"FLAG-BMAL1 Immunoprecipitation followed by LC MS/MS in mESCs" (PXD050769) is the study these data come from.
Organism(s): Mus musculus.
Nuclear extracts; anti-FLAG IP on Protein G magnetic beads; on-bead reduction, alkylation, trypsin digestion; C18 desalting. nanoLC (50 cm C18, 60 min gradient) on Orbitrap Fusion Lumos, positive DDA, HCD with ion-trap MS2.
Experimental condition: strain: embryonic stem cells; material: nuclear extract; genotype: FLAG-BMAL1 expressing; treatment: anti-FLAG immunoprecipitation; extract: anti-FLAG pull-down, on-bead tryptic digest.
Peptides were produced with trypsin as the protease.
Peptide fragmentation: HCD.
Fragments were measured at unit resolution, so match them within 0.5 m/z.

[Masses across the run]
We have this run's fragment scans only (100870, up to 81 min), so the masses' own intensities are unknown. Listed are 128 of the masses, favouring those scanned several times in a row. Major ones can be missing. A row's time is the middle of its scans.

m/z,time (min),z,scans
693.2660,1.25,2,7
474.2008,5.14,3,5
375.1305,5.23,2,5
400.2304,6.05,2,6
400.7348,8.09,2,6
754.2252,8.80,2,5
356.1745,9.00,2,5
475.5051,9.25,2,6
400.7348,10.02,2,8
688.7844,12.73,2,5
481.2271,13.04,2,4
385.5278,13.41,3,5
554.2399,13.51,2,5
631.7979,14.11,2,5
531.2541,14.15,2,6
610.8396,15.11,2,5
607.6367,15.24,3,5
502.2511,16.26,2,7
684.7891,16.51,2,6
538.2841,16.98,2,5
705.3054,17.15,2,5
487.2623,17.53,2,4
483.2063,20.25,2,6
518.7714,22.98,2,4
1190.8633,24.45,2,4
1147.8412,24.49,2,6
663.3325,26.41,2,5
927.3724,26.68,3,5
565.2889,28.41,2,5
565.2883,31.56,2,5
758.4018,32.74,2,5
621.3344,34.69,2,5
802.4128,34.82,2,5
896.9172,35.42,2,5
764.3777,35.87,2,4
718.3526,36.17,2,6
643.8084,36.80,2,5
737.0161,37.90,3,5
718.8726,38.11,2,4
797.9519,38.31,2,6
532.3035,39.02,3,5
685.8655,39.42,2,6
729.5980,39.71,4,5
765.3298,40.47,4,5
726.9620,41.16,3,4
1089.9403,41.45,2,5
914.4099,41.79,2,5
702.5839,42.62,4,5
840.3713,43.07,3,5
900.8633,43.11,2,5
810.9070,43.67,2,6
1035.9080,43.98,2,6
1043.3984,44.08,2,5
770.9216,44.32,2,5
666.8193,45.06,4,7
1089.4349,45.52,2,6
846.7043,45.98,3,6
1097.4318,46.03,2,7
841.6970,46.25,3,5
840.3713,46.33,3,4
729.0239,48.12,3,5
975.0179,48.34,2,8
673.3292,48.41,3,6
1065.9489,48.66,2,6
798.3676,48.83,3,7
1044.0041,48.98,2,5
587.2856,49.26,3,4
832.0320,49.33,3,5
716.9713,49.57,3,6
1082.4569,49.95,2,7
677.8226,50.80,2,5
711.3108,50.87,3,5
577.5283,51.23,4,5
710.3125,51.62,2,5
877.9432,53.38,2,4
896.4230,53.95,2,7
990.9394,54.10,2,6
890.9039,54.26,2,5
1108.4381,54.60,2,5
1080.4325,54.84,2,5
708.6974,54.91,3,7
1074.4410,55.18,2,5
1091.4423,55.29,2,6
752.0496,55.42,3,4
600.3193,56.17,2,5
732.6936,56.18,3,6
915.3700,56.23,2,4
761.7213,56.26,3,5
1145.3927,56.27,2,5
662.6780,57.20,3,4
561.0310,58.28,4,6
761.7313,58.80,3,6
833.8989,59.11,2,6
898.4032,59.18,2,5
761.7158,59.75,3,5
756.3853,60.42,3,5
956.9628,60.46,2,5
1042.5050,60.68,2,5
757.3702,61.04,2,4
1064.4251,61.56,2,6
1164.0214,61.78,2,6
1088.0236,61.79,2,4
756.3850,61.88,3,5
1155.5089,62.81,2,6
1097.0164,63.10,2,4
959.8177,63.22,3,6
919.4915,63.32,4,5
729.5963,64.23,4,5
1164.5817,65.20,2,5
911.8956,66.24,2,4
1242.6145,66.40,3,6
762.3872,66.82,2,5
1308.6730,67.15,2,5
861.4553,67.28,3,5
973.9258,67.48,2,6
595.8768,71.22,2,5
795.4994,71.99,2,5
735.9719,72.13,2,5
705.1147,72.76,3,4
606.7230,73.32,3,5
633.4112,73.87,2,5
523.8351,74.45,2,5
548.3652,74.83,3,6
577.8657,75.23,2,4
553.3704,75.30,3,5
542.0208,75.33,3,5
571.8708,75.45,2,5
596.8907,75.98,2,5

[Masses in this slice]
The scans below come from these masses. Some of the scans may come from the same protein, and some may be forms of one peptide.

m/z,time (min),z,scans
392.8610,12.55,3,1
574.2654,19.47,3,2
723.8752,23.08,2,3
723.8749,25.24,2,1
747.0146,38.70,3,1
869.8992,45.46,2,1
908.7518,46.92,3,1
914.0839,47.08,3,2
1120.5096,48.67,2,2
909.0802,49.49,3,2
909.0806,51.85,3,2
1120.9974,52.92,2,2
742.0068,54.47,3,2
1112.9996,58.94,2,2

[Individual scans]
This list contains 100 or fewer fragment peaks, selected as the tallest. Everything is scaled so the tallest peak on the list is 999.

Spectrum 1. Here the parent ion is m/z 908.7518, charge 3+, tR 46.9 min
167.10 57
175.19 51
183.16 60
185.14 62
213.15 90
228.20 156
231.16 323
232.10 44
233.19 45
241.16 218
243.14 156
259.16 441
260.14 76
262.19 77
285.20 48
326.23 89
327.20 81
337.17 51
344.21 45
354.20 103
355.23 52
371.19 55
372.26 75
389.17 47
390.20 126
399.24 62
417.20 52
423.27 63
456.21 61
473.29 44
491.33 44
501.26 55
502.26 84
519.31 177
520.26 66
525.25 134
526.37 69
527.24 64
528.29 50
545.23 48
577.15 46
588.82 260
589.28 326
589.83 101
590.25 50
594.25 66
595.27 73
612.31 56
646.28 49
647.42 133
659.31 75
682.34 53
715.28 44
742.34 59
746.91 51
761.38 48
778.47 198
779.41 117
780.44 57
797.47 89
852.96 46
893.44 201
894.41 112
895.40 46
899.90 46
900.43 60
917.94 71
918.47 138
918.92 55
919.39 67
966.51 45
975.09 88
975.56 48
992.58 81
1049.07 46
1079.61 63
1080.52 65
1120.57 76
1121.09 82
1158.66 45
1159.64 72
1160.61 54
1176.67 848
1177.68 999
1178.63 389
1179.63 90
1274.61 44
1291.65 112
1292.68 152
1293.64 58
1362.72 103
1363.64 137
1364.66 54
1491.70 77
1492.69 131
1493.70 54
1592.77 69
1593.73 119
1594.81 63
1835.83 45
Possible sequences:
- EELNGSFLNQTEADPSVDMKEQSR | near certain
From: Serine/arginine repetitive matrix protein 2 (Srrm2, Q8BTI8)
Peaks accounted for:
| m/z | ion |
|---|---|
| 175.19 | y1 |
| 231.16 | a2 |
| 241.16 | b2-H2O |
| 259.16 | b2 |
| 262.19 | y2 |
| 344.21 | a3 |
| 354.20 | b3-H2O |
| 390.20 | y3 |
| 501.26 | y4-H2O |
| 502.26 | y4-NH3 |
| 519.31 | y4 |
| 520.26 | y4+i |
| 525.25 | b5-H2O |
| 589.28 | y10^2 |
| 647.42 | y5 |
| 761.38 | y6-NH3 |
| 778.47 | y6 |
| 779.41 | y6+i |
| 893.44 | y7 |
| 894.41 | y7+i |
| 917.94 | y16^2 |
| 975.56 | y8-NH3 |
| 992.58 | y8 |
| 1079.61 | y9 |
| 1158.66 | y10-H2O |
| 1176.67 | y10 |
| 1274.61 | y11-NH3 |
| 1291.65 | y11 |
| 1362.72 | y12 or b12 |
| 1491.70 | y13 |
| 1592.77 | y14 |

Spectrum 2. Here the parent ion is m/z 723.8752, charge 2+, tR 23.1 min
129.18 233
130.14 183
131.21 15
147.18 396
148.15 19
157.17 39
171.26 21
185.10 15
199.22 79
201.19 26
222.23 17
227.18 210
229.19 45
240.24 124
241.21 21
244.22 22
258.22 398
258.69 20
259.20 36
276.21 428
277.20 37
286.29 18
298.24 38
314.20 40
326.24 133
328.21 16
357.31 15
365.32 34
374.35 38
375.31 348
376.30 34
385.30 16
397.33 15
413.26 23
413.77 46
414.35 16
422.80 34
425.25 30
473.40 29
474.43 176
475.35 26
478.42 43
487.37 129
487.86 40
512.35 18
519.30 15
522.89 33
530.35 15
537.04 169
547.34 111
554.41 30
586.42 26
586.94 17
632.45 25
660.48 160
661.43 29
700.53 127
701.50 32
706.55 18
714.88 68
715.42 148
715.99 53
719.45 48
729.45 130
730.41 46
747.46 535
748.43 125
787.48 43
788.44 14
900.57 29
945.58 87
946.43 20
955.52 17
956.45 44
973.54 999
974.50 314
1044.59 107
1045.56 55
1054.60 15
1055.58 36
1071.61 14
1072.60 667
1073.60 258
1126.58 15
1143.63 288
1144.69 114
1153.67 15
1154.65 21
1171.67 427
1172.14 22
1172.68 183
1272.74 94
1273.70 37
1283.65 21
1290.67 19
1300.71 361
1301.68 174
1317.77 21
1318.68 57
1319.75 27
Possible sequences:
- RSSSELSPEVVEK | near certain
From: Serine/arginine repetitive matrix protein 2 (Srrm2, Q8BTI8)
Peaks accounted for:
| m/z | ion |
|---|---|
| 129.18 | a1 or y1-H2O |
| 147.18 | y1 |
| 227.18 | b2-NH3 |
| 244.22 | b2 |
| 258.22 | y2-H2O |
| 276.21 | y2 |
| 314.20 | b3-NH3 |
| 375.31 | y3 |
| 376.30 | y3+i |
| 474.43 | y4 |
| 475.35 | y4+i |
| 487.37 | b9^2 |
| 537.04 | b10^2 |
| 547.34 | b5 |
| 632.45 | a6 |
| 660.48 | b6 |
| 661.43 | b6+i |
| 700.53 | y6 |
| 701.50 | y6+i |
| 719.45 | a7 |
| 729.45 | b7-H2O |
| 747.46 | b7 |
| 748.43 | b7+i |
| 787.48 | y7 |
| 788.44 | y7+i |
| 900.57 | y8 |
| 945.58 | a9 |
| 955.52 | b9-H2O |
| 956.45 | b9-NH3 |
| 973.54 | b9 |
| 974.50 | b9+i |
| 1044.59 | a10 |
| 1054.60 | b10-H2O |
| 1055.58 | b10-NH3 |
| 1072.60 | b10 |
| 1073.60 | b10+i |
| 1143.63 | a11 |
| 1153.67 | b11-H2O |
| 1154.65 | b11-NH3 |
| 1171.67 | b11 |
| 1272.74 | y12-H2O or a12 |
| 1283.65 | b12-NH3 |
| 1300.71 | b12 |
| 1301.68 | b12+i |

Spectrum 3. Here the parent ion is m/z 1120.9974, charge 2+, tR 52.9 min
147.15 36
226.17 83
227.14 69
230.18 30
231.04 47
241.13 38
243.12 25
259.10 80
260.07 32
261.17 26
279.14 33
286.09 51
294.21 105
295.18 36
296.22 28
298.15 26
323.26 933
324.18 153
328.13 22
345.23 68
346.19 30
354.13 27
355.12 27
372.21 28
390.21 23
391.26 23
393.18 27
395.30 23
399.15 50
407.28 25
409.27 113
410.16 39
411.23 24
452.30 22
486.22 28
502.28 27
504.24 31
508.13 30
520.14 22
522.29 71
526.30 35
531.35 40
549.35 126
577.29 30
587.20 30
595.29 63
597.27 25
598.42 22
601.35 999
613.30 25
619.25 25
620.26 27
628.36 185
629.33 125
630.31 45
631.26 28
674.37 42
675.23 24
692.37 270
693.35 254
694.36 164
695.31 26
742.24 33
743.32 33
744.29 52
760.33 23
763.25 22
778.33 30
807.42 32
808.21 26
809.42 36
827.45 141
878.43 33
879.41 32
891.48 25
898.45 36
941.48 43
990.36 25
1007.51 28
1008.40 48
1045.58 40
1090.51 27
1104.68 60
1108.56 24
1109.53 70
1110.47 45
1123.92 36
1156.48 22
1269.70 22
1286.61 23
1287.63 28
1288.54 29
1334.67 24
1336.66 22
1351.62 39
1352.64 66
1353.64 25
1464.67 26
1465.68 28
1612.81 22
Possible sequences:
- EELNGSFLN[Deamidated]QTEADPSVDM[Oxidation]K | long shot
- EELNGSFLNQ[Deamidated]TEADPSVDM[Oxidation]K | long shot
- EELN[Deamidated]GSFLNQTEADPSVDM[Oxidation]K | long shot
The site of the modification is ambiguous.
From: Serine/arginine repetitive matrix protein 2 (Srrm2, Q8BTI8), if the peptide is right
Peaks accounted for (first sequence):
| m/z | ion |
|---|---|
| 147.15 | y1 |
| 231.04 | a2 |
| 241.13 | b2-H2O |
| 259.10 | b2 |
| 294.21 | y2 |
| 354.13 | b3-H2O |
| 372.21 | b3 |
| 391.26 | y3-H2O |
| 409.27 | y3 |
| 410.16 | y3+i |
| 486.22 | b4 |
| 526.30 | b5-NH3 |
| 577.29 | y5-H2O |
| 595.29 | y5 |
| 613.30 | b6-NH3 |
| 630.31 | b6 |
| 674.37 | y6-H2O |
| 675.23 | y6-H2O+i |
| 692.37 | y6 |
| 760.33 | b7-NH3 |
| 807.42 | y7 |
| 878.43 | y8 |
| 1007.51 | y9 |
| 1090.51 | y10-H2O |
| 1108.56 | y10 |
| 1334.67 | y12-NH3 |
| 1351.62 | y12 |
| 1464.67 | y13 |
| 1465.68 | y13+i |

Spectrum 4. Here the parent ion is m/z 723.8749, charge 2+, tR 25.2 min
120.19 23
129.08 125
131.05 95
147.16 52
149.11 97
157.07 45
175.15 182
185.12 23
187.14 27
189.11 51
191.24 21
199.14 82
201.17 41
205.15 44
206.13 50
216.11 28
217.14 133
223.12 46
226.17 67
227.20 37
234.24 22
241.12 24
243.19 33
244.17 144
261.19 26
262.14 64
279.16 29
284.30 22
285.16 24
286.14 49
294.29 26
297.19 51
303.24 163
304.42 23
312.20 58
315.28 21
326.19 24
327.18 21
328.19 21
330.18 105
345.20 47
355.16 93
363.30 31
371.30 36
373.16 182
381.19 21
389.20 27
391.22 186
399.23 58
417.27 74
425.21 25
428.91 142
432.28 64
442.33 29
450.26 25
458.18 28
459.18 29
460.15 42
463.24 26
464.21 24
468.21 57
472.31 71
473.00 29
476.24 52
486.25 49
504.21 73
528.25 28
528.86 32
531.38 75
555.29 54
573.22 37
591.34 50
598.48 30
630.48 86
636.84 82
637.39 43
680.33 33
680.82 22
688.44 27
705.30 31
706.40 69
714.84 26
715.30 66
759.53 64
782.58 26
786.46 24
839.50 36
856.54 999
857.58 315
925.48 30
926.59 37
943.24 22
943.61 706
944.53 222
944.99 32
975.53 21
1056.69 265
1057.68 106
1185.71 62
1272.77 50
Possible sequences:
- SSSELSPEVVEKVG | very likely
From: Serine/arginine repetitive matrix protein 2 (Srrm2, Q8BTI8)
Peaks accounted for:
| m/z | ion |
|---|---|
| 147.16 | a2 |
| 175.15 | b2 or y2 |
| 234.24 | a3 |
| 244.17 | b3-H2O |
| 262.14 | b3 |
| 303.24 | y3 |
| 363.30 | a4 |
| 373.16 | b4-H2O |
| 391.22 | b4 |
| 428.91 | y8^2 |
| 432.28 | y4 |
| 476.24 | a5 |
| 486.25 | b5-H2O |
| 504.21 | b5 |
| 531.38 | y5 |
| 573.22 | b6-H2O |
| 591.34 | b6 |
| 630.48 | y6 |
| 636.84 | y12^2 or b12^2 |
| 688.44 | b7 |
| 759.53 | y7 |
| 839.50 | y8-NH3 |
| 856.54 | y8 |
| 857.58 | y8+i |
| 925.48 | y9-H2O |
| 926.59 | y9-NH3 |
| 943.61 | y9 |
| 944.53 | y9+i |
| 1056.69 | y10 |
| 1057.68 | y10+i |
| 1185.71 | y11 |

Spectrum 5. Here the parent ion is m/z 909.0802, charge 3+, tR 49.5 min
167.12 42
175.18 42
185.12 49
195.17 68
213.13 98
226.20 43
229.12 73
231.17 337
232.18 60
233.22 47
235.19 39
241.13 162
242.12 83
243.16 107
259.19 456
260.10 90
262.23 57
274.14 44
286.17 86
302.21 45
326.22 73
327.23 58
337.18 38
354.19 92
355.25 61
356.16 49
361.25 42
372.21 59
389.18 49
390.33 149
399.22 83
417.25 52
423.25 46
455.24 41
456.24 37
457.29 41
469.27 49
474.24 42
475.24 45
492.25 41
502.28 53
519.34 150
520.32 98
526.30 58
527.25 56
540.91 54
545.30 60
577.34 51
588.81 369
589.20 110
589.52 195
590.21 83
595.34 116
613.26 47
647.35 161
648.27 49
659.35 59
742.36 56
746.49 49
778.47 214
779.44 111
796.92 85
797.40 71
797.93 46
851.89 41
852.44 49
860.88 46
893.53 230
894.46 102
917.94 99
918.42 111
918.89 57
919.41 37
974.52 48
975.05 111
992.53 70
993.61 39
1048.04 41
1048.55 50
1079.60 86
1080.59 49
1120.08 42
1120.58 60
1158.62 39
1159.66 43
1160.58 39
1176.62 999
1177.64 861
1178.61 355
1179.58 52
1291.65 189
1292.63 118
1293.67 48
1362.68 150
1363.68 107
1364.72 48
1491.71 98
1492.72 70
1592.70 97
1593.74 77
Compared with scan 1, the neutral mass is about 0.99 Da heavier. The peaks in common include scan 1's y8, y9, y10, y10^2, y11, y13, y14 and y16^2.
Possible sequences:
- EELN[Deamidated]GSFLNQTEADPSVDMKEQSR | very likely
From: Serine/arginine repetitive matrix protein 2 (Srrm2, Q8BTI8)
Peaks accounted for:
| m/z | ion |
|---|---|
| 175.18 | y1 |
| 231.17 | a2 |
| 241.13 | b2-H2O |
| 259.19 | b2 |
| 262.23 | y2 |
| 354.19 | b3-H2O |
| 372.21 | b3 |
| 390.33 | y3 |
| 469.27 | b4-H2O |
| 502.28 | y4-NH3 |
| 519.34 | y4 |
| 526.30 | b5-H2O |
| 588.81 | y10^2 |
| 647.35 | y5 |
| 648.27 | y5+i |
| 746.49 | y13^2 |
| 778.47 | y6 |
| 779.44 | y6+i |
| 796.92 | y14^2 |
| 893.53 | y7 |
| 894.46 | y7+i |
| 917.94 | y16^2 |
| 992.53 | y8 |
| 993.61 | y8+i |
| 1048.04 | y18^2 |
| 1079.60 | y9 |
| 1080.59 | y9+i |
| 1120.08 | y20^2 |
| 1158.62 | y10-H2O |
| 1176.62 | y10 |
| 1291.65 | y11 |
| 1292.63 | y11+i |
| 1362.68 | y12 |
| 1491.71 | y13 |
| 1492.72 | y13+i |
| 1592.70 | y14 |
| 1593.74 | y14+i |

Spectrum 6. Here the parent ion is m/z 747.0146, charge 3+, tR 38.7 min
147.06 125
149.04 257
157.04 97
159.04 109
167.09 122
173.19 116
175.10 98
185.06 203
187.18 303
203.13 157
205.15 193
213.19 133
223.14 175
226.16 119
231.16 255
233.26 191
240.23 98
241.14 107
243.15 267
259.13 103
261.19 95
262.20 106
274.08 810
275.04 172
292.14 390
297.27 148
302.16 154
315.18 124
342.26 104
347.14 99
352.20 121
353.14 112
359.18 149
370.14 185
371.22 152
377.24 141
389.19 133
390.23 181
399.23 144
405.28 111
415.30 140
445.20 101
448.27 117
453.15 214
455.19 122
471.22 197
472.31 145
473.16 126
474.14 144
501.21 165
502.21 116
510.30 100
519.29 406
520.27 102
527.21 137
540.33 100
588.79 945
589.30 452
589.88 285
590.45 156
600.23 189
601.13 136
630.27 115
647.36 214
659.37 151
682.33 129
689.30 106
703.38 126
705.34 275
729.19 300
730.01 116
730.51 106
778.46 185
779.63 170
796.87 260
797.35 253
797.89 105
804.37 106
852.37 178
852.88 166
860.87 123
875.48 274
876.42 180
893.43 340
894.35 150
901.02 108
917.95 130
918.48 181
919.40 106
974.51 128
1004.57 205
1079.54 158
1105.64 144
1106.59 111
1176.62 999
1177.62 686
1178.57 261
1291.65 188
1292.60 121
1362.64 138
Against scan 1, the neutral mass is about 485.21 Da lighter. Recurring here: scan 1's y3, y6, y7, y9, y10, y10^2, y11 and y16^2.
Possible sequences:
- GSFLNQTEADPSVDMKEQSR | near certain
From: Serine/arginine repetitive matrix protein 2 (Srrm2, Q8BTI8)
Peaks accounted for:
| m/z | ion |
|---|---|
| 175.10 | y1 |
| 262.20 | y2 |
| 274.08 | b3-H2O |
| 292.14 | b3 |
| 377.24 | a4 |
| 390.23 | y3 |
| 405.28 | b4 |
| 519.29 | y4 or b5 |
| 540.33 | y9^2 |
| 588.79 | y10^2 |
| 647.36 | y5 or b6 |
| 778.46 | y6 |
| 796.87 | y14^2 or b15^2 |
| 860.87 | y15^2 or b16^2 |
| 875.48 | y7-H2O |
| 893.43 | y7 |
| 894.35 | y7+i |
| 917.95 | y16^2 |
| 974.51 | y17^2 or y8-H2O |
| 1079.54 | y9 |
| 1176.62 | y10 |
| 1177.62 | y10+i |
| 1291.65 | y11 |
| 1292.60 | y11+i |
| 1362.64 | y12 |

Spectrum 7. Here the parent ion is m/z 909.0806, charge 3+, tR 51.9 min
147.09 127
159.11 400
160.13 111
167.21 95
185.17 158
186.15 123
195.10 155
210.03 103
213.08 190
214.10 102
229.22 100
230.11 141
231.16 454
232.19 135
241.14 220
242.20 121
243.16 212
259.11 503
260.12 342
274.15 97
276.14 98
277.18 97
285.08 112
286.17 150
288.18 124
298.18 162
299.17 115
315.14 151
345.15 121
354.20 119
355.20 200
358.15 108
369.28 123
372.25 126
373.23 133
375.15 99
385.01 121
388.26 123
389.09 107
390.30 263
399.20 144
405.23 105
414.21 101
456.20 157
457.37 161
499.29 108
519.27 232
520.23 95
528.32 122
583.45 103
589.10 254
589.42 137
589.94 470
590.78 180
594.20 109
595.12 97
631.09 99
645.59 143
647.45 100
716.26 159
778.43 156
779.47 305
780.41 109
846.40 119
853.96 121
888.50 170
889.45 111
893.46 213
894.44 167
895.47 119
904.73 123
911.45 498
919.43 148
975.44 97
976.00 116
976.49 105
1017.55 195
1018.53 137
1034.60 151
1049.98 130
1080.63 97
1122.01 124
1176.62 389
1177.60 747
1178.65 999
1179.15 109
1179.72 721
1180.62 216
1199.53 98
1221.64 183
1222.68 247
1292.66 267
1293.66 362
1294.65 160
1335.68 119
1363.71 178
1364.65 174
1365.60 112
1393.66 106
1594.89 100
The same precursor as scan 5, but 2 min later. Recurring here: that scan's b2, b3, y3, y4, y5, y6, y7 and y10.
Possible sequences:
- EELN[Deamidated]GSFLNQTEADPSVDMKEQSR | likely
- EELNGSFLN[Deamidated]QTEADPSVDMKEQSR | long shot
- EELNGSFLNQTEADPSVDMKEQ[Deamidated]SR | long shot
The site of the modification is ambiguous.
From: Serine/arginine repetitive matrix protein 2 (Srrm2, Q8BTI8), if the peptide is right
Peaks accounted for (first sequence):
| m/z | ion |
|---|---|
| 231.16 | a2 |
| 241.14 | b2-H2O |
| 259.11 | b2 |
| 354.20 | b3-H2O |
| 372.25 | b3 |
| 373.23 | y3-NH3 |
| 390.30 | y3 |
| 519.27 | y4 |
| 520.23 | y4+i |
| 647.45 | y5 |
| 778.43 | y6 |
| 893.46 | y7 |
| 1176.62 | y10 |
| 1177.60 | y21^2 |
| 1363.71 | b12 |
| 1364.65 | b12+i |

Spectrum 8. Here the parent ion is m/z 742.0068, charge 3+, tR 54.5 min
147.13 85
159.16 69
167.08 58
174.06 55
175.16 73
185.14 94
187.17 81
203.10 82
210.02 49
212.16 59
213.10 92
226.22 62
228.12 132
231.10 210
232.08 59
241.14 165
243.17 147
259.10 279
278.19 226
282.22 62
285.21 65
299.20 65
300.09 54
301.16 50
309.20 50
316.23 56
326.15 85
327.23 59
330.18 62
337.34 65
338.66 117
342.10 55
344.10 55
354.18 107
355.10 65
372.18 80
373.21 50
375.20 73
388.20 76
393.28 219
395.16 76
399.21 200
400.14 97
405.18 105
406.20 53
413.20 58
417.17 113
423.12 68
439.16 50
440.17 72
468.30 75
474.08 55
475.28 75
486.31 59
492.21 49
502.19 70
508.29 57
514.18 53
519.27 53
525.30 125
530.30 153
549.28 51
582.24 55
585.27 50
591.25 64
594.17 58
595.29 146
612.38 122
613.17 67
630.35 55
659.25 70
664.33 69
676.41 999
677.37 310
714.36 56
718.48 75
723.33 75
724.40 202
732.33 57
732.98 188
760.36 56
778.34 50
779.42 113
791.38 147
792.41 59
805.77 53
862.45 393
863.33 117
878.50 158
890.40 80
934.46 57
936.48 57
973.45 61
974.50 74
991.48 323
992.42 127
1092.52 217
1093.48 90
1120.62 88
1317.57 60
Against scan 1, the neutral mass is about 500.23 Da lighter. The peaks in common include that scan's b2. Shifted by that mass: that scan's y5 to 147.13 (y1 here), y6 to 278.19 (y2 here), y7 to 393.28 (y3 here), y8 to 492.21 (y4 here), y10 to 676.41 (y6 here).
Possible sequences:
- EELNGSFLNQTEADPSVDMK | near certain
From: Serine/arginine repetitive matrix protein 2 (Srrm2, Q8BTI8)
Peaks accounted for:
| m/z | ion |
|---|---|
| 147.13 | y1 |
| 231.10 | a2 |
| 241.14 | b2-H2O |
| 259.10 | b2 |
| 278.19 | y2 |
| 338.66 | y6^2 |
| 354.18 | b3-H2O |
| 372.18 | b3 |
| 375.20 | y3-H2O |
| 393.28 | y3 |
| 468.30 | b4-H2O |
| 475.28 | y4-NH3 |
| 486.31 | b4 |
| 492.21 | y4 |
| 525.30 | b5-H2O |
| 612.38 | b6-H2O |
| 630.35 | b6 |
| 676.41 | y6 |
| 677.37 | y6+i |
| 724.40 | y13^2 |
| 760.36 | b7-NH3 |
| 791.38 | y7 |
| 792.41 | y7+i |
| 862.45 | y8 |
| 863.33 | y8+i |
| 890.40 | b8 |
| 973.45 | y9-H2O |
| 991.48 | y9 |
| 992.42 | y9+i |
| 1092.52 | y10 |
| 1093.48 | y10+i |

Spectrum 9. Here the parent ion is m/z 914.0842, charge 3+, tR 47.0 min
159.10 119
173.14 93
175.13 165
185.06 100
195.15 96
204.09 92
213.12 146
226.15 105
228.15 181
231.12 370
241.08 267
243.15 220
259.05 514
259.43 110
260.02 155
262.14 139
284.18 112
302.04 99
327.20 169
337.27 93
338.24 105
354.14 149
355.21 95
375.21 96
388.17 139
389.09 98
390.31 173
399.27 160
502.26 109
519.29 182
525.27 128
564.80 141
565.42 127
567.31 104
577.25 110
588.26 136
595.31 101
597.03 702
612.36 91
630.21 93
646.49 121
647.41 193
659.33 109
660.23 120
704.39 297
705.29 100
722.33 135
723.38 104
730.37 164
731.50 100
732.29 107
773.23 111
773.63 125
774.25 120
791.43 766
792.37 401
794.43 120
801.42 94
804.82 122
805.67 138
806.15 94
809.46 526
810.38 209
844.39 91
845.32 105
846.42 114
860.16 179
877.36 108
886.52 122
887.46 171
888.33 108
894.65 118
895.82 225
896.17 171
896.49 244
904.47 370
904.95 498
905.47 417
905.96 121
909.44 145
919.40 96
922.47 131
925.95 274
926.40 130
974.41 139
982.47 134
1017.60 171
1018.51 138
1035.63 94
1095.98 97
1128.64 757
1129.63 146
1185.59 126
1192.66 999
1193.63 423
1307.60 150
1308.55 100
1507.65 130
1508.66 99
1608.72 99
Compared with scan 1, the neutral mass is about 16.00 Da heavier. Recurring here: scan 1's b2, y1, y2, y3, y4 and y5. Shifted by that mass, divided by the ion's charge: scan 1's y6 to 794.43, y7 to 909.44, y10 to 1192.66, y10^2 to 597.03, y11 to 1307.60.
Possible sequences:
- EELNGSFLNQTEADPSVDM[Oxidation]KEQSR | near certain
From: Serine/arginine repetitive matrix protein 2 (Srrm2, Q8BTI8)
Peaks accounted for:
| m/z | ion |
|---|---|
| 175.13 | y1 |
| 231.12 | a2 |
| 259.05 | b2 |
| 262.14 | y2 |
| 390.31 | y3 |
| 502.26 | y4-NH3 |
| 519.29 | y4 |
| 525.27 | b5-H2O |
| 597.03 | y10^2 |
| 612.36 | b6-H2O |
| 647.41 | y5 |
| 794.43 | y6 |
| 804.82 | y14^2 |
| 909.44 | y7 |
| 925.95 | y16^2 |
| 982.47 | y17^2 |
| 1192.66 | y10 |
| 1193.63 | y10+i |
| 1307.60 | y11 |
| 1308.55 | y11+i |
| 1507.65 | y13 |
| 1508.66 | y13+i |
| 1608.72 | y14 |

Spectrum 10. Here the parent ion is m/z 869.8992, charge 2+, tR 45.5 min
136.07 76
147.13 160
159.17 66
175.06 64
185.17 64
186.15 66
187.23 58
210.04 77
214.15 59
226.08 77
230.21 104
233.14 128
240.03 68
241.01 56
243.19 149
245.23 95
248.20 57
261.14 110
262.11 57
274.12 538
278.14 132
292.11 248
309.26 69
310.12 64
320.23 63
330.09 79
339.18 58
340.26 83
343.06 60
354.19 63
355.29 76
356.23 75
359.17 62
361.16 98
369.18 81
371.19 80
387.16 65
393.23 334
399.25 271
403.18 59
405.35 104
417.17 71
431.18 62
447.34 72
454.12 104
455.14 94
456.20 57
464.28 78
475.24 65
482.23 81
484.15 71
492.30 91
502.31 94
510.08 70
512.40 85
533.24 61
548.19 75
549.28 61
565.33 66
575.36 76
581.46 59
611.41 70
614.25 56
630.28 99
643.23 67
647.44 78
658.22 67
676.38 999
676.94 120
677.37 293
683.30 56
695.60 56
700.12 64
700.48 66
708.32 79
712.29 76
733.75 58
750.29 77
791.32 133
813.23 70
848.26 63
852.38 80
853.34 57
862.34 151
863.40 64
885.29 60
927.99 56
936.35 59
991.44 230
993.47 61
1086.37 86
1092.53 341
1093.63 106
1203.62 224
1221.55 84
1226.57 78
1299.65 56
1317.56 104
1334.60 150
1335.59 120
Against scan 8, this peptide measures about 485.21 Da lighter. Recurring here: that scan's y2, y3, y4, y6, y7, y8, y9 and y10. Moved by the same mass: that scan's b8 to 405.35 (b4 here).
Possible sequences:
- GSFLNQTEADPSVDMK | near certain
From: Serine/arginine repetitive matrix protein 2 (Srrm2, Q8BTI8)
Peaks accounted for:
| m/z | ion |
|---|---|
| 147.13 | y1 |
| 261.14 | y2-NH3 |
| 274.12 | b3-H2O |
| 278.14 | y2 |
| 292.11 | b3 |
| 387.16 | b4-H2O |
| 393.23 | y3 |
| 405.35 | b4 |
| 475.24 | y4-NH3 |
| 492.30 | y4 |
| 502.31 | b5-NH3 |
| 630.28 | b6-NH3 |
| 647.44 | b6 |
| 676.38 | y6 |
| 791.32 | y7 |
| 862.34 | y8 |
| 863.40 | y8+i |
| 991.44 | y9 |
| 1092.53 | y10 |
| 1093.63 | y10+i |
| 1203.62 | y11-NH3 |
| 1317.56 | y12-NH3 |
| 1334.60 | y12 |
| 1335.59 | y12+i |

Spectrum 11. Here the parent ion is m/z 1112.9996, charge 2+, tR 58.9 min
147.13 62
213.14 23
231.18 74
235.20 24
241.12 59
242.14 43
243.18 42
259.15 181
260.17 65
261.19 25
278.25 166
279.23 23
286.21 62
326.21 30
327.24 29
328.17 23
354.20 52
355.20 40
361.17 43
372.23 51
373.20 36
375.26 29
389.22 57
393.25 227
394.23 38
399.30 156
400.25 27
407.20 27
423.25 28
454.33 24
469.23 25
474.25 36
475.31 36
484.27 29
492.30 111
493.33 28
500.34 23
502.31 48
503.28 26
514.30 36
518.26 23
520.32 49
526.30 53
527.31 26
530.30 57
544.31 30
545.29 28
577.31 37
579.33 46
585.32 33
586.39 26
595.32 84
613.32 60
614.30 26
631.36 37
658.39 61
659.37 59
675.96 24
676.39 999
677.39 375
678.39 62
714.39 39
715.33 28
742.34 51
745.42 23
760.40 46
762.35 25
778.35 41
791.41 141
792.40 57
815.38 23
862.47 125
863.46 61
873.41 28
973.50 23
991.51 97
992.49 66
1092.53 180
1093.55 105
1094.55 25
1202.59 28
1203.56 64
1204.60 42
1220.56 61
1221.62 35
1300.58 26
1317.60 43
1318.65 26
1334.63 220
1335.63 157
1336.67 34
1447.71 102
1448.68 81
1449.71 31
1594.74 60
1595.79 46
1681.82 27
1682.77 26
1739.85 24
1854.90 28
Compared with scan 8, the neutral mass is about 0.99 Da heavier. The peaks in common include that scan's y2, y3, y4, y6, y7, y8, y9 and y10.
Possible sequences:
- EELN[Deamidated]GSFLNQTEADPSVDMK | very likely
From: Serine/arginine repetitive matrix protein 2 (Srrm2, Q8BTI8)
Peaks accounted for:
| m/z | ion |
|---|---|
| 147.13 | y1 |
| 231.18 | a2 |
| 241.12 | b2-H2O |
| 259.15 | b2 |
| 278.25 | y2 |
| 354.20 | b3-H2O |
| 372.23 | b3 |
| 375.26 | y3-H2O |
| 393.25 | y3 |
| 394.23 | y3+i |
| 469.23 | b4-H2O |
| 474.25 | y4-H2O |
| 492.30 | y4 |
| 493.33 | y4+i |
| 526.30 | b5-H2O |
| 544.31 | b5 |
| 579.33 | y5 |
| 613.32 | b6-H2O |
| 631.36 | b6 |
| 658.39 | y6-H2O |
| 676.39 | y6 |
| 677.39 | y6+i |
| 760.40 | b7-H2O |
| 778.35 | b7 |
| 791.41 | y7 |
| 792.40 | y7+i |
| 862.47 | y8 |
| 873.41 | b8-H2O |
| 973.50 | y9-H2O |
| 991.51 | y9 |
| 992.49 | y9+i |
| 1092.53 | y10 |
| 1093.55 | y10+i |
| 1202.59 | y11-H2O |
| 1203.56 | y11-NH3 |
| 1204.60 | y11-NH3+i |
| 1220.56 | y11 |
| 1221.62 | y11+i |
| 1317.60 | y12-NH3 |
| 1318.65 | y12-NH3+i |
| 1334.63 | y12 |
| 1335.63 | y12+i |
| 1447.71 | y13 |
| 1448.68 | y13+i |
| 1594.74 | y14 |
| 1595.79 | y14+i |
| 1681.82 | y15 |
| 1682.77 | y15+i |

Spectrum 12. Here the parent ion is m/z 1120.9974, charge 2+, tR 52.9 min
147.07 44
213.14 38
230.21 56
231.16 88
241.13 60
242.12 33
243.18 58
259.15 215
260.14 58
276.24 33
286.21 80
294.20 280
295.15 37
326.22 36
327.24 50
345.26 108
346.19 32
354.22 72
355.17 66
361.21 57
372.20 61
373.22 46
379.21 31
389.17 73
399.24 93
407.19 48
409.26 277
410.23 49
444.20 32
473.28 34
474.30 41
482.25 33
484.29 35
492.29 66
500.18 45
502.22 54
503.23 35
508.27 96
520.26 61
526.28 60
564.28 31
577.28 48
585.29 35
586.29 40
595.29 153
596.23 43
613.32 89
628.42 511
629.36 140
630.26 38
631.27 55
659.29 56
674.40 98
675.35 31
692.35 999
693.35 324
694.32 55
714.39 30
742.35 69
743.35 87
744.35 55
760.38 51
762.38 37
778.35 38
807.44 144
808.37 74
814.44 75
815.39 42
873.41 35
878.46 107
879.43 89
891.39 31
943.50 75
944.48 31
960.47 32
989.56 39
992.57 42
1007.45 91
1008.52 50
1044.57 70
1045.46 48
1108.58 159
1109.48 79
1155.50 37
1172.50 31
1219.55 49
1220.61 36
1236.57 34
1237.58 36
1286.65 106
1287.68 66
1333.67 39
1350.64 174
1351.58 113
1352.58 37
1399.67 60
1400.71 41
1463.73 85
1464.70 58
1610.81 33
Against scan 11, this peptide measures about 16.00 Da heavier. The peaks in common include scan 11's b2, b3, b6, b7 and y1. Moved by the same mass: scan 11's y2 to 294.20, y3 to 409.26, y4 to 508.27, y5 to 595.29, y6 to 692.35.
Possible sequences:
- EELN[Deamidated]GSFLNQTEADPSVDM[Oxidation]K | very likely
From: Serine/arginine repetitive matrix protein 2 (Srrm2, Q8BTI8)
Peaks accounted for:
| m/z | ion |
|---|---|
| 147.07 | y1 |
| 231.16 | a2 |
| 241.13 | b2-H2O |
| 259.15 | b2 |
| 276.24 | y2-H2O |
| 294.20 | y2 |
| 354.22 | b3-H2O |
| 372.20 | b3 |
| 409.26 | y3 |
| 410.23 | y3+i |
| 508.27 | y4 |
| 526.28 | b5-H2O |
| 577.28 | y5-H2O |
| 595.29 | y5 |
| 596.23 | y5+i |
| 613.32 | b6-H2O |
| 631.27 | b6 |
| 674.40 | y6-H2O |
| 692.35 | y6 |
| 693.35 | y6+i |
| 760.38 | b7-H2O |
| 778.35 | b7 |
| 807.44 | y7 |
| 808.37 | y7+i |
| 873.41 | b8-H2O |
| 878.46 | y8 |
| 891.39 | b8 |
| 989.56 | y9-H2O |
| 1007.45 | y9 |
| 1008.52 | y9+i |
| 1108.58 | y10 |
| 1109.48 | y10+i |
| 1219.55 | y11-NH3 |
| 1220.61 | y11-NH3+i |
| 1236.57 | y11 |
| 1333.67 | y12-NH3 |
| 1350.64 | y12 |
| 1351.58 | y12+i |
| 1463.73 | y13 |
| 1464.70 | y13+i |
| 1610.81 | y14 |

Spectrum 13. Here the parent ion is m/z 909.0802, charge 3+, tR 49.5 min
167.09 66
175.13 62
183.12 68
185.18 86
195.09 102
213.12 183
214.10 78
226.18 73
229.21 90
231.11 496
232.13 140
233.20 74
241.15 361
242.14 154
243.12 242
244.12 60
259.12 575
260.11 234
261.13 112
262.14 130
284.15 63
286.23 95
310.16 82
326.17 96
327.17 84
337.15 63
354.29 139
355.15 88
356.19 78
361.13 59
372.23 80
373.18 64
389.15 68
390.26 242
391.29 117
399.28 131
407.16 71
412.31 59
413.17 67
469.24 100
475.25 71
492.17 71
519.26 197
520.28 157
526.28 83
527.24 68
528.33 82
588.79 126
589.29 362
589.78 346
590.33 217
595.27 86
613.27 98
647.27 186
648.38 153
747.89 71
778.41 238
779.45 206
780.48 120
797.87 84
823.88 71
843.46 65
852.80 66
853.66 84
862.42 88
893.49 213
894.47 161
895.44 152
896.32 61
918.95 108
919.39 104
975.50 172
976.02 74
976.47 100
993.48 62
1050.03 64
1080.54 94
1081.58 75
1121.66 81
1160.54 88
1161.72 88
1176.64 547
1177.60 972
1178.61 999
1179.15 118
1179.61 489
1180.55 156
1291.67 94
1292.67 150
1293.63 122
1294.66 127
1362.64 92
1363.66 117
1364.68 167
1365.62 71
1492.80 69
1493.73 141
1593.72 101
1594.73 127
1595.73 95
Same precursor as scan 5 and at about the same time. A modification may sit on another residue here, which would move the fragments between the two sites. Shared peaks include scan 5's b2, b3, y1, y2 and y10^2.
Possible sequences:
- EELNGSFLNQTEADPSVDMKEQ[Deamidated]SR | very likely
- EELN[Deamidated]GSFLNQTEADPSVDMKEQSR | long shot
The site of the modification is ambiguous.
From: Serine/arginine repetitive matrix protein 2 (Srrm2, Q8BTI8)
Peaks accounted for (first sequence):
| m/z | ion |
|---|---|
| 175.13 | y1 |
| 231.11 | a2 |
| 241.15 | b2-H2O |
| 259.12 | b2 |
| 262.14 | y2 |
| 354.29 | b3-H2O |
| 372.23 | b3 |
| 390.26 | y6^2 |
| 469.24 | b4-NH3 |
| 520.28 | y4 |
| 589.29 | y10^2 |
| 613.27 | b6-NH3 |
| 648.38 | y5 |
| 779.45 | y6 |
| 780.48 | y6+i |
| 862.42 | a8 |
| 894.47 | y7 |
| 993.48 | y8 |
| 1080.54 | y9 |
| 1081.58 | y9+i |
| 1160.54 | y10-NH3 |
| 1177.60 | y10 |
| 1292.67 | y11 |
| 1293.63 | y11+i |
| 1362.64 | b12 |
| 1363.66 | y12 |
| 1492.80 | y13 |
| 1593.72 | y14 |

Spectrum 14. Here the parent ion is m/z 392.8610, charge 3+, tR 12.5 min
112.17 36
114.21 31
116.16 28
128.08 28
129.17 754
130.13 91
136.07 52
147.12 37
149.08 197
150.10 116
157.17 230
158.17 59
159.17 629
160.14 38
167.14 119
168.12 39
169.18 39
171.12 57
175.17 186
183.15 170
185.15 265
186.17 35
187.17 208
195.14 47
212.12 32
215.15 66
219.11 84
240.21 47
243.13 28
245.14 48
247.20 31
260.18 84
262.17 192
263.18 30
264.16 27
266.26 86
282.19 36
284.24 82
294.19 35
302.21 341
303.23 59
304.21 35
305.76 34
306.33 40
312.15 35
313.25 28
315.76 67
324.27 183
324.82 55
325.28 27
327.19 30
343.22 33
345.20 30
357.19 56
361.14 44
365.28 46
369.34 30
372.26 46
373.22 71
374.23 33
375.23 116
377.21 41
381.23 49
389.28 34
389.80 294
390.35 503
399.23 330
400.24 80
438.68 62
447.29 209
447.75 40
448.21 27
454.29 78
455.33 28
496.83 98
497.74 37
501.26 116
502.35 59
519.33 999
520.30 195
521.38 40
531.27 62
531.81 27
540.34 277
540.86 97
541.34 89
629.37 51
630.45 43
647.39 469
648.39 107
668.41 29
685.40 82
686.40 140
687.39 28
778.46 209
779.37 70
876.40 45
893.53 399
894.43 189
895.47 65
Against scan 6, this peptide measures about 1062.46 Da lighter. Recurring here: scan 6's y1, y2, y3, y6, y7 and y9^2.
Possible sequences:
- PSVDMKEQSR | near certain
From: Serine/arginine repetitive matrix protein 2 (Srrm2, Q8BTI8)
Peaks accounted for:
| m/z | ion |
|---|---|
| 157.17 | a2 or y1-H2O |
| 167.14 | b2-H2O |
| 175.17 | y1 |
| 185.15 | b2 |
| 245.14 | y2-NH3 |
| 260.18 | y4^2 or y6^3 |
| 262.17 | y2 |
| 284.24 | b3 |
| 324.27 | y5^2 |
| 372.26 | y3-H2O |
| 373.22 | y3-NH3 |
| 389.80 | y6^2 |
| 390.35 | y3 |
| 399.23 | b4 |
| 400.24 | b4+i |
| 447.29 | y7^2 |
| 496.83 | y8^2 |
| 501.26 | y4-H2O |
| 519.33 | y4 |
| 520.30 | y4+i |
| 540.34 | y9^2 |
| 647.39 | y5 |
| 648.39 | y5+i |
| 778.46 | y6 |
| 779.37 | y6+i |
| 893.53 | y7 |
| 894.43 | y7+i |

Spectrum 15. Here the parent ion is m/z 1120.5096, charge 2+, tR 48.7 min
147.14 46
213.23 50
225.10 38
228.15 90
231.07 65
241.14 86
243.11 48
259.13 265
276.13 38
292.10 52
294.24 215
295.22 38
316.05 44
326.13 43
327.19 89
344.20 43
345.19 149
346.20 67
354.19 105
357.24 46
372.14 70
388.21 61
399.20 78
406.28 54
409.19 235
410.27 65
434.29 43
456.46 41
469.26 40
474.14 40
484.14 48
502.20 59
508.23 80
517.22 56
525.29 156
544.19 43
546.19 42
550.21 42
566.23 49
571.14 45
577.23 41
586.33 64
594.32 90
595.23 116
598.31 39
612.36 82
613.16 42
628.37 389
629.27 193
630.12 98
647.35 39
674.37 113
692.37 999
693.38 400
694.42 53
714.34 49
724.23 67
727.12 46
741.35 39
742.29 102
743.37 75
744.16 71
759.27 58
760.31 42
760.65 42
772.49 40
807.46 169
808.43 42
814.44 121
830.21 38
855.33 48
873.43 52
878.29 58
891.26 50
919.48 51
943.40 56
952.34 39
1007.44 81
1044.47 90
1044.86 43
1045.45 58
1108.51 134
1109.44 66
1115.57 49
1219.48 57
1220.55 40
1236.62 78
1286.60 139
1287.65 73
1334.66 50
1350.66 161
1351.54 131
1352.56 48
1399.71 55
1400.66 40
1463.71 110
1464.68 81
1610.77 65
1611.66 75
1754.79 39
Relative to scan 12, this peptide measures about 0.98 Da lighter. Shared peaks include that scan's y6, y7, y9, y10, y11, y12, y13 and y14.
Possible sequences:
- EELNGSFLNQTEADPSVDM[Oxidation]K | near certain
From: Serine/arginine repetitive matrix protein 2 (Srrm2, Q8BTI8)
Peaks accounted for:
| m/z | ion |
|---|---|
| 147.14 | y1 |
| 231.07 | a2 |
| 241.14 | b2-H2O |
| 259.13 | b2 |
| 276.13 | y2-H2O |
| 294.24 | y2 |
| 344.20 | a3 |
| 354.19 | b3-H2O |
| 372.14 | b3 |
| 409.19 | y3 |
| 410.27 | y3+i |
| 469.26 | b4-NH3 |
| 508.23 | y4 |
| 525.29 | b5-H2O |
| 577.23 | y5-H2O |
| 595.23 | y5 |
| 612.36 | b6-H2O |
| 674.37 | y6-H2O |
| 692.37 | y6 |
| 693.38 | y6+i |
| 759.27 | b7-H2O |
| 807.46 | y7 |
| 808.43 | y7+i |
| 873.43 | b8-NH3 |
| 1007.44 | y9 |
| 1108.51 | y10 |
| 1109.44 | y10+i |
| 1115.57 | b10-NH3 |
| 1219.48 | y11-NH3 |
| 1220.55 | y11-NH3+i |
| 1236.62 | y11 |
| 1334.66 | a12 |
| 1350.66 | y12 |
| 1351.54 | y12+i |
| 1463.71 | y13 |
| 1464.68 | y13+i |
| 1610.77 | y14 |
| 1611.66 | y14+i |
| 1754.79 | y16 |

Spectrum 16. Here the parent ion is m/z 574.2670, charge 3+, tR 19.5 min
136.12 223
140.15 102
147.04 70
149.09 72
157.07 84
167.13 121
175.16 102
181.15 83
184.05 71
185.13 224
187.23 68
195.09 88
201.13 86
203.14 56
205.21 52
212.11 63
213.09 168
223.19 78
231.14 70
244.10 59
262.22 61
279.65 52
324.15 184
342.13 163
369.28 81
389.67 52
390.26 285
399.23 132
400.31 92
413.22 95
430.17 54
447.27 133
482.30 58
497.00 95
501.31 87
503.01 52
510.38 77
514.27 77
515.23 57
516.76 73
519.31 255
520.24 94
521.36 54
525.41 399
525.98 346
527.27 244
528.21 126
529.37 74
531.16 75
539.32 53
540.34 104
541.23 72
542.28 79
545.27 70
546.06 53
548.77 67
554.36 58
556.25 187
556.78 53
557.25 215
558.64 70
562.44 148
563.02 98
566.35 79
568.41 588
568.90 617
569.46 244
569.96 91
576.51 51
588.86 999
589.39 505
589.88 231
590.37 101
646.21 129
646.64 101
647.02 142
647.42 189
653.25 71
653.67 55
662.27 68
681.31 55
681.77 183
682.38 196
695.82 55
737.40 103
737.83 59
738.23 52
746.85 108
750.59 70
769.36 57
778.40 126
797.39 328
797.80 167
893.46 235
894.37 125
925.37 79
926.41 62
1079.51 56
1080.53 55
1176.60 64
Against scan 6, this peptide measures about 518.24 Da lighter. Recurring here: that scan's y2, y3, y6, y7, y9, y9^2, y10 and y10^2.
Possible sequences:
- QTEADPSVDMKEQSR | near certain
From: Serine/arginine repetitive matrix protein 2 (Srrm2, Q8BTI8)
Peaks accounted for:
| m/z | ion |
|---|---|
| 157.07 | y1-H2O |
| 175.16 | y1 |
| 212.11 | b2-H2O |
| 213.09 | b2-NH3 |
| 262.22 | y2 |
| 342.13 | b3-NH3 |
| 390.26 | y3 |
| 413.22 | b4-NH3 |
| 430.17 | b4 |
| 447.27 | y7^2 |
| 497.00 | y8^2 |
| 501.31 | y4-H2O |
| 519.31 | y4 |
| 520.24 | y4+i |
| 527.27 | b5-H2O |
| 540.34 | y9^2 |
| 545.27 | b5 |
| 568.41 | prec-H2O^3 |
| 588.86 | y10^2 |
| 646.21 | y11^2 |
| 647.42 | y5 |
| 681.77 | y12^2 |
| 778.40 | y6 |
| 893.46 | y7 |
| 894.37 | y7+i |
| 1079.51 | y9 |
| 1176.60 | y10 |

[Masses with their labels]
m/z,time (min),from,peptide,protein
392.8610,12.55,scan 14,PSVDMKEQSR,Srrm2
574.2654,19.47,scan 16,QTEADPSVDMKEQSR,Srrm2
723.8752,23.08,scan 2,RSSSELSPEVVEK,Srrm2
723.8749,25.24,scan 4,SSSELSPEVVEKVG,Srrm2
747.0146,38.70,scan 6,GSFLNQTEADPSVDMKEQSR,Srrm2
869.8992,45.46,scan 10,GSFLNQTEADPSVDMK,Srrm2
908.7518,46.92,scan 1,EELNGSFLNQTEADPSVDMKEQSR,Srrm2
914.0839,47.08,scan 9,EELNGSFLNQTEADPSVDM[Oxidation]KEQSR,Srrm2
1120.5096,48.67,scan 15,EELNGSFLNQTEADPSVDM[Oxidation]K,Srrm2
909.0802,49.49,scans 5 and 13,EELN[Deamidated]GSFLNQTEADPSVDMKEQSR,Srrm2
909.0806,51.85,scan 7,EELN[Deamidated]GSFLNQTEADPSVDMKEQSR (uncertain),"Srrm2, if the peptide is right"
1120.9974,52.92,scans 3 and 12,EELN[Deamidated]GSFLNQTEADPSVDM[Oxidation]K,Srrm2
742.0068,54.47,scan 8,EELNGSFLNQTEADPSVDMK,Srrm2
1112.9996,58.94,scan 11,EELN[Deamidated]GSFLNQTEADPSVDMK,Srrm2

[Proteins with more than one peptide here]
- Scans 1, 2, 4, 5, 6, 8, 9, 10, 11, 12, 13, 14, 15 and 16: 8 peptides of Serine/arginine repetitive matrix protein 2 (Srrm2, Q8BTI8). These scans cover residues 1310-1333 and 1337-1351 of its 2703 residues. Scans 3 and 7 may belong here too.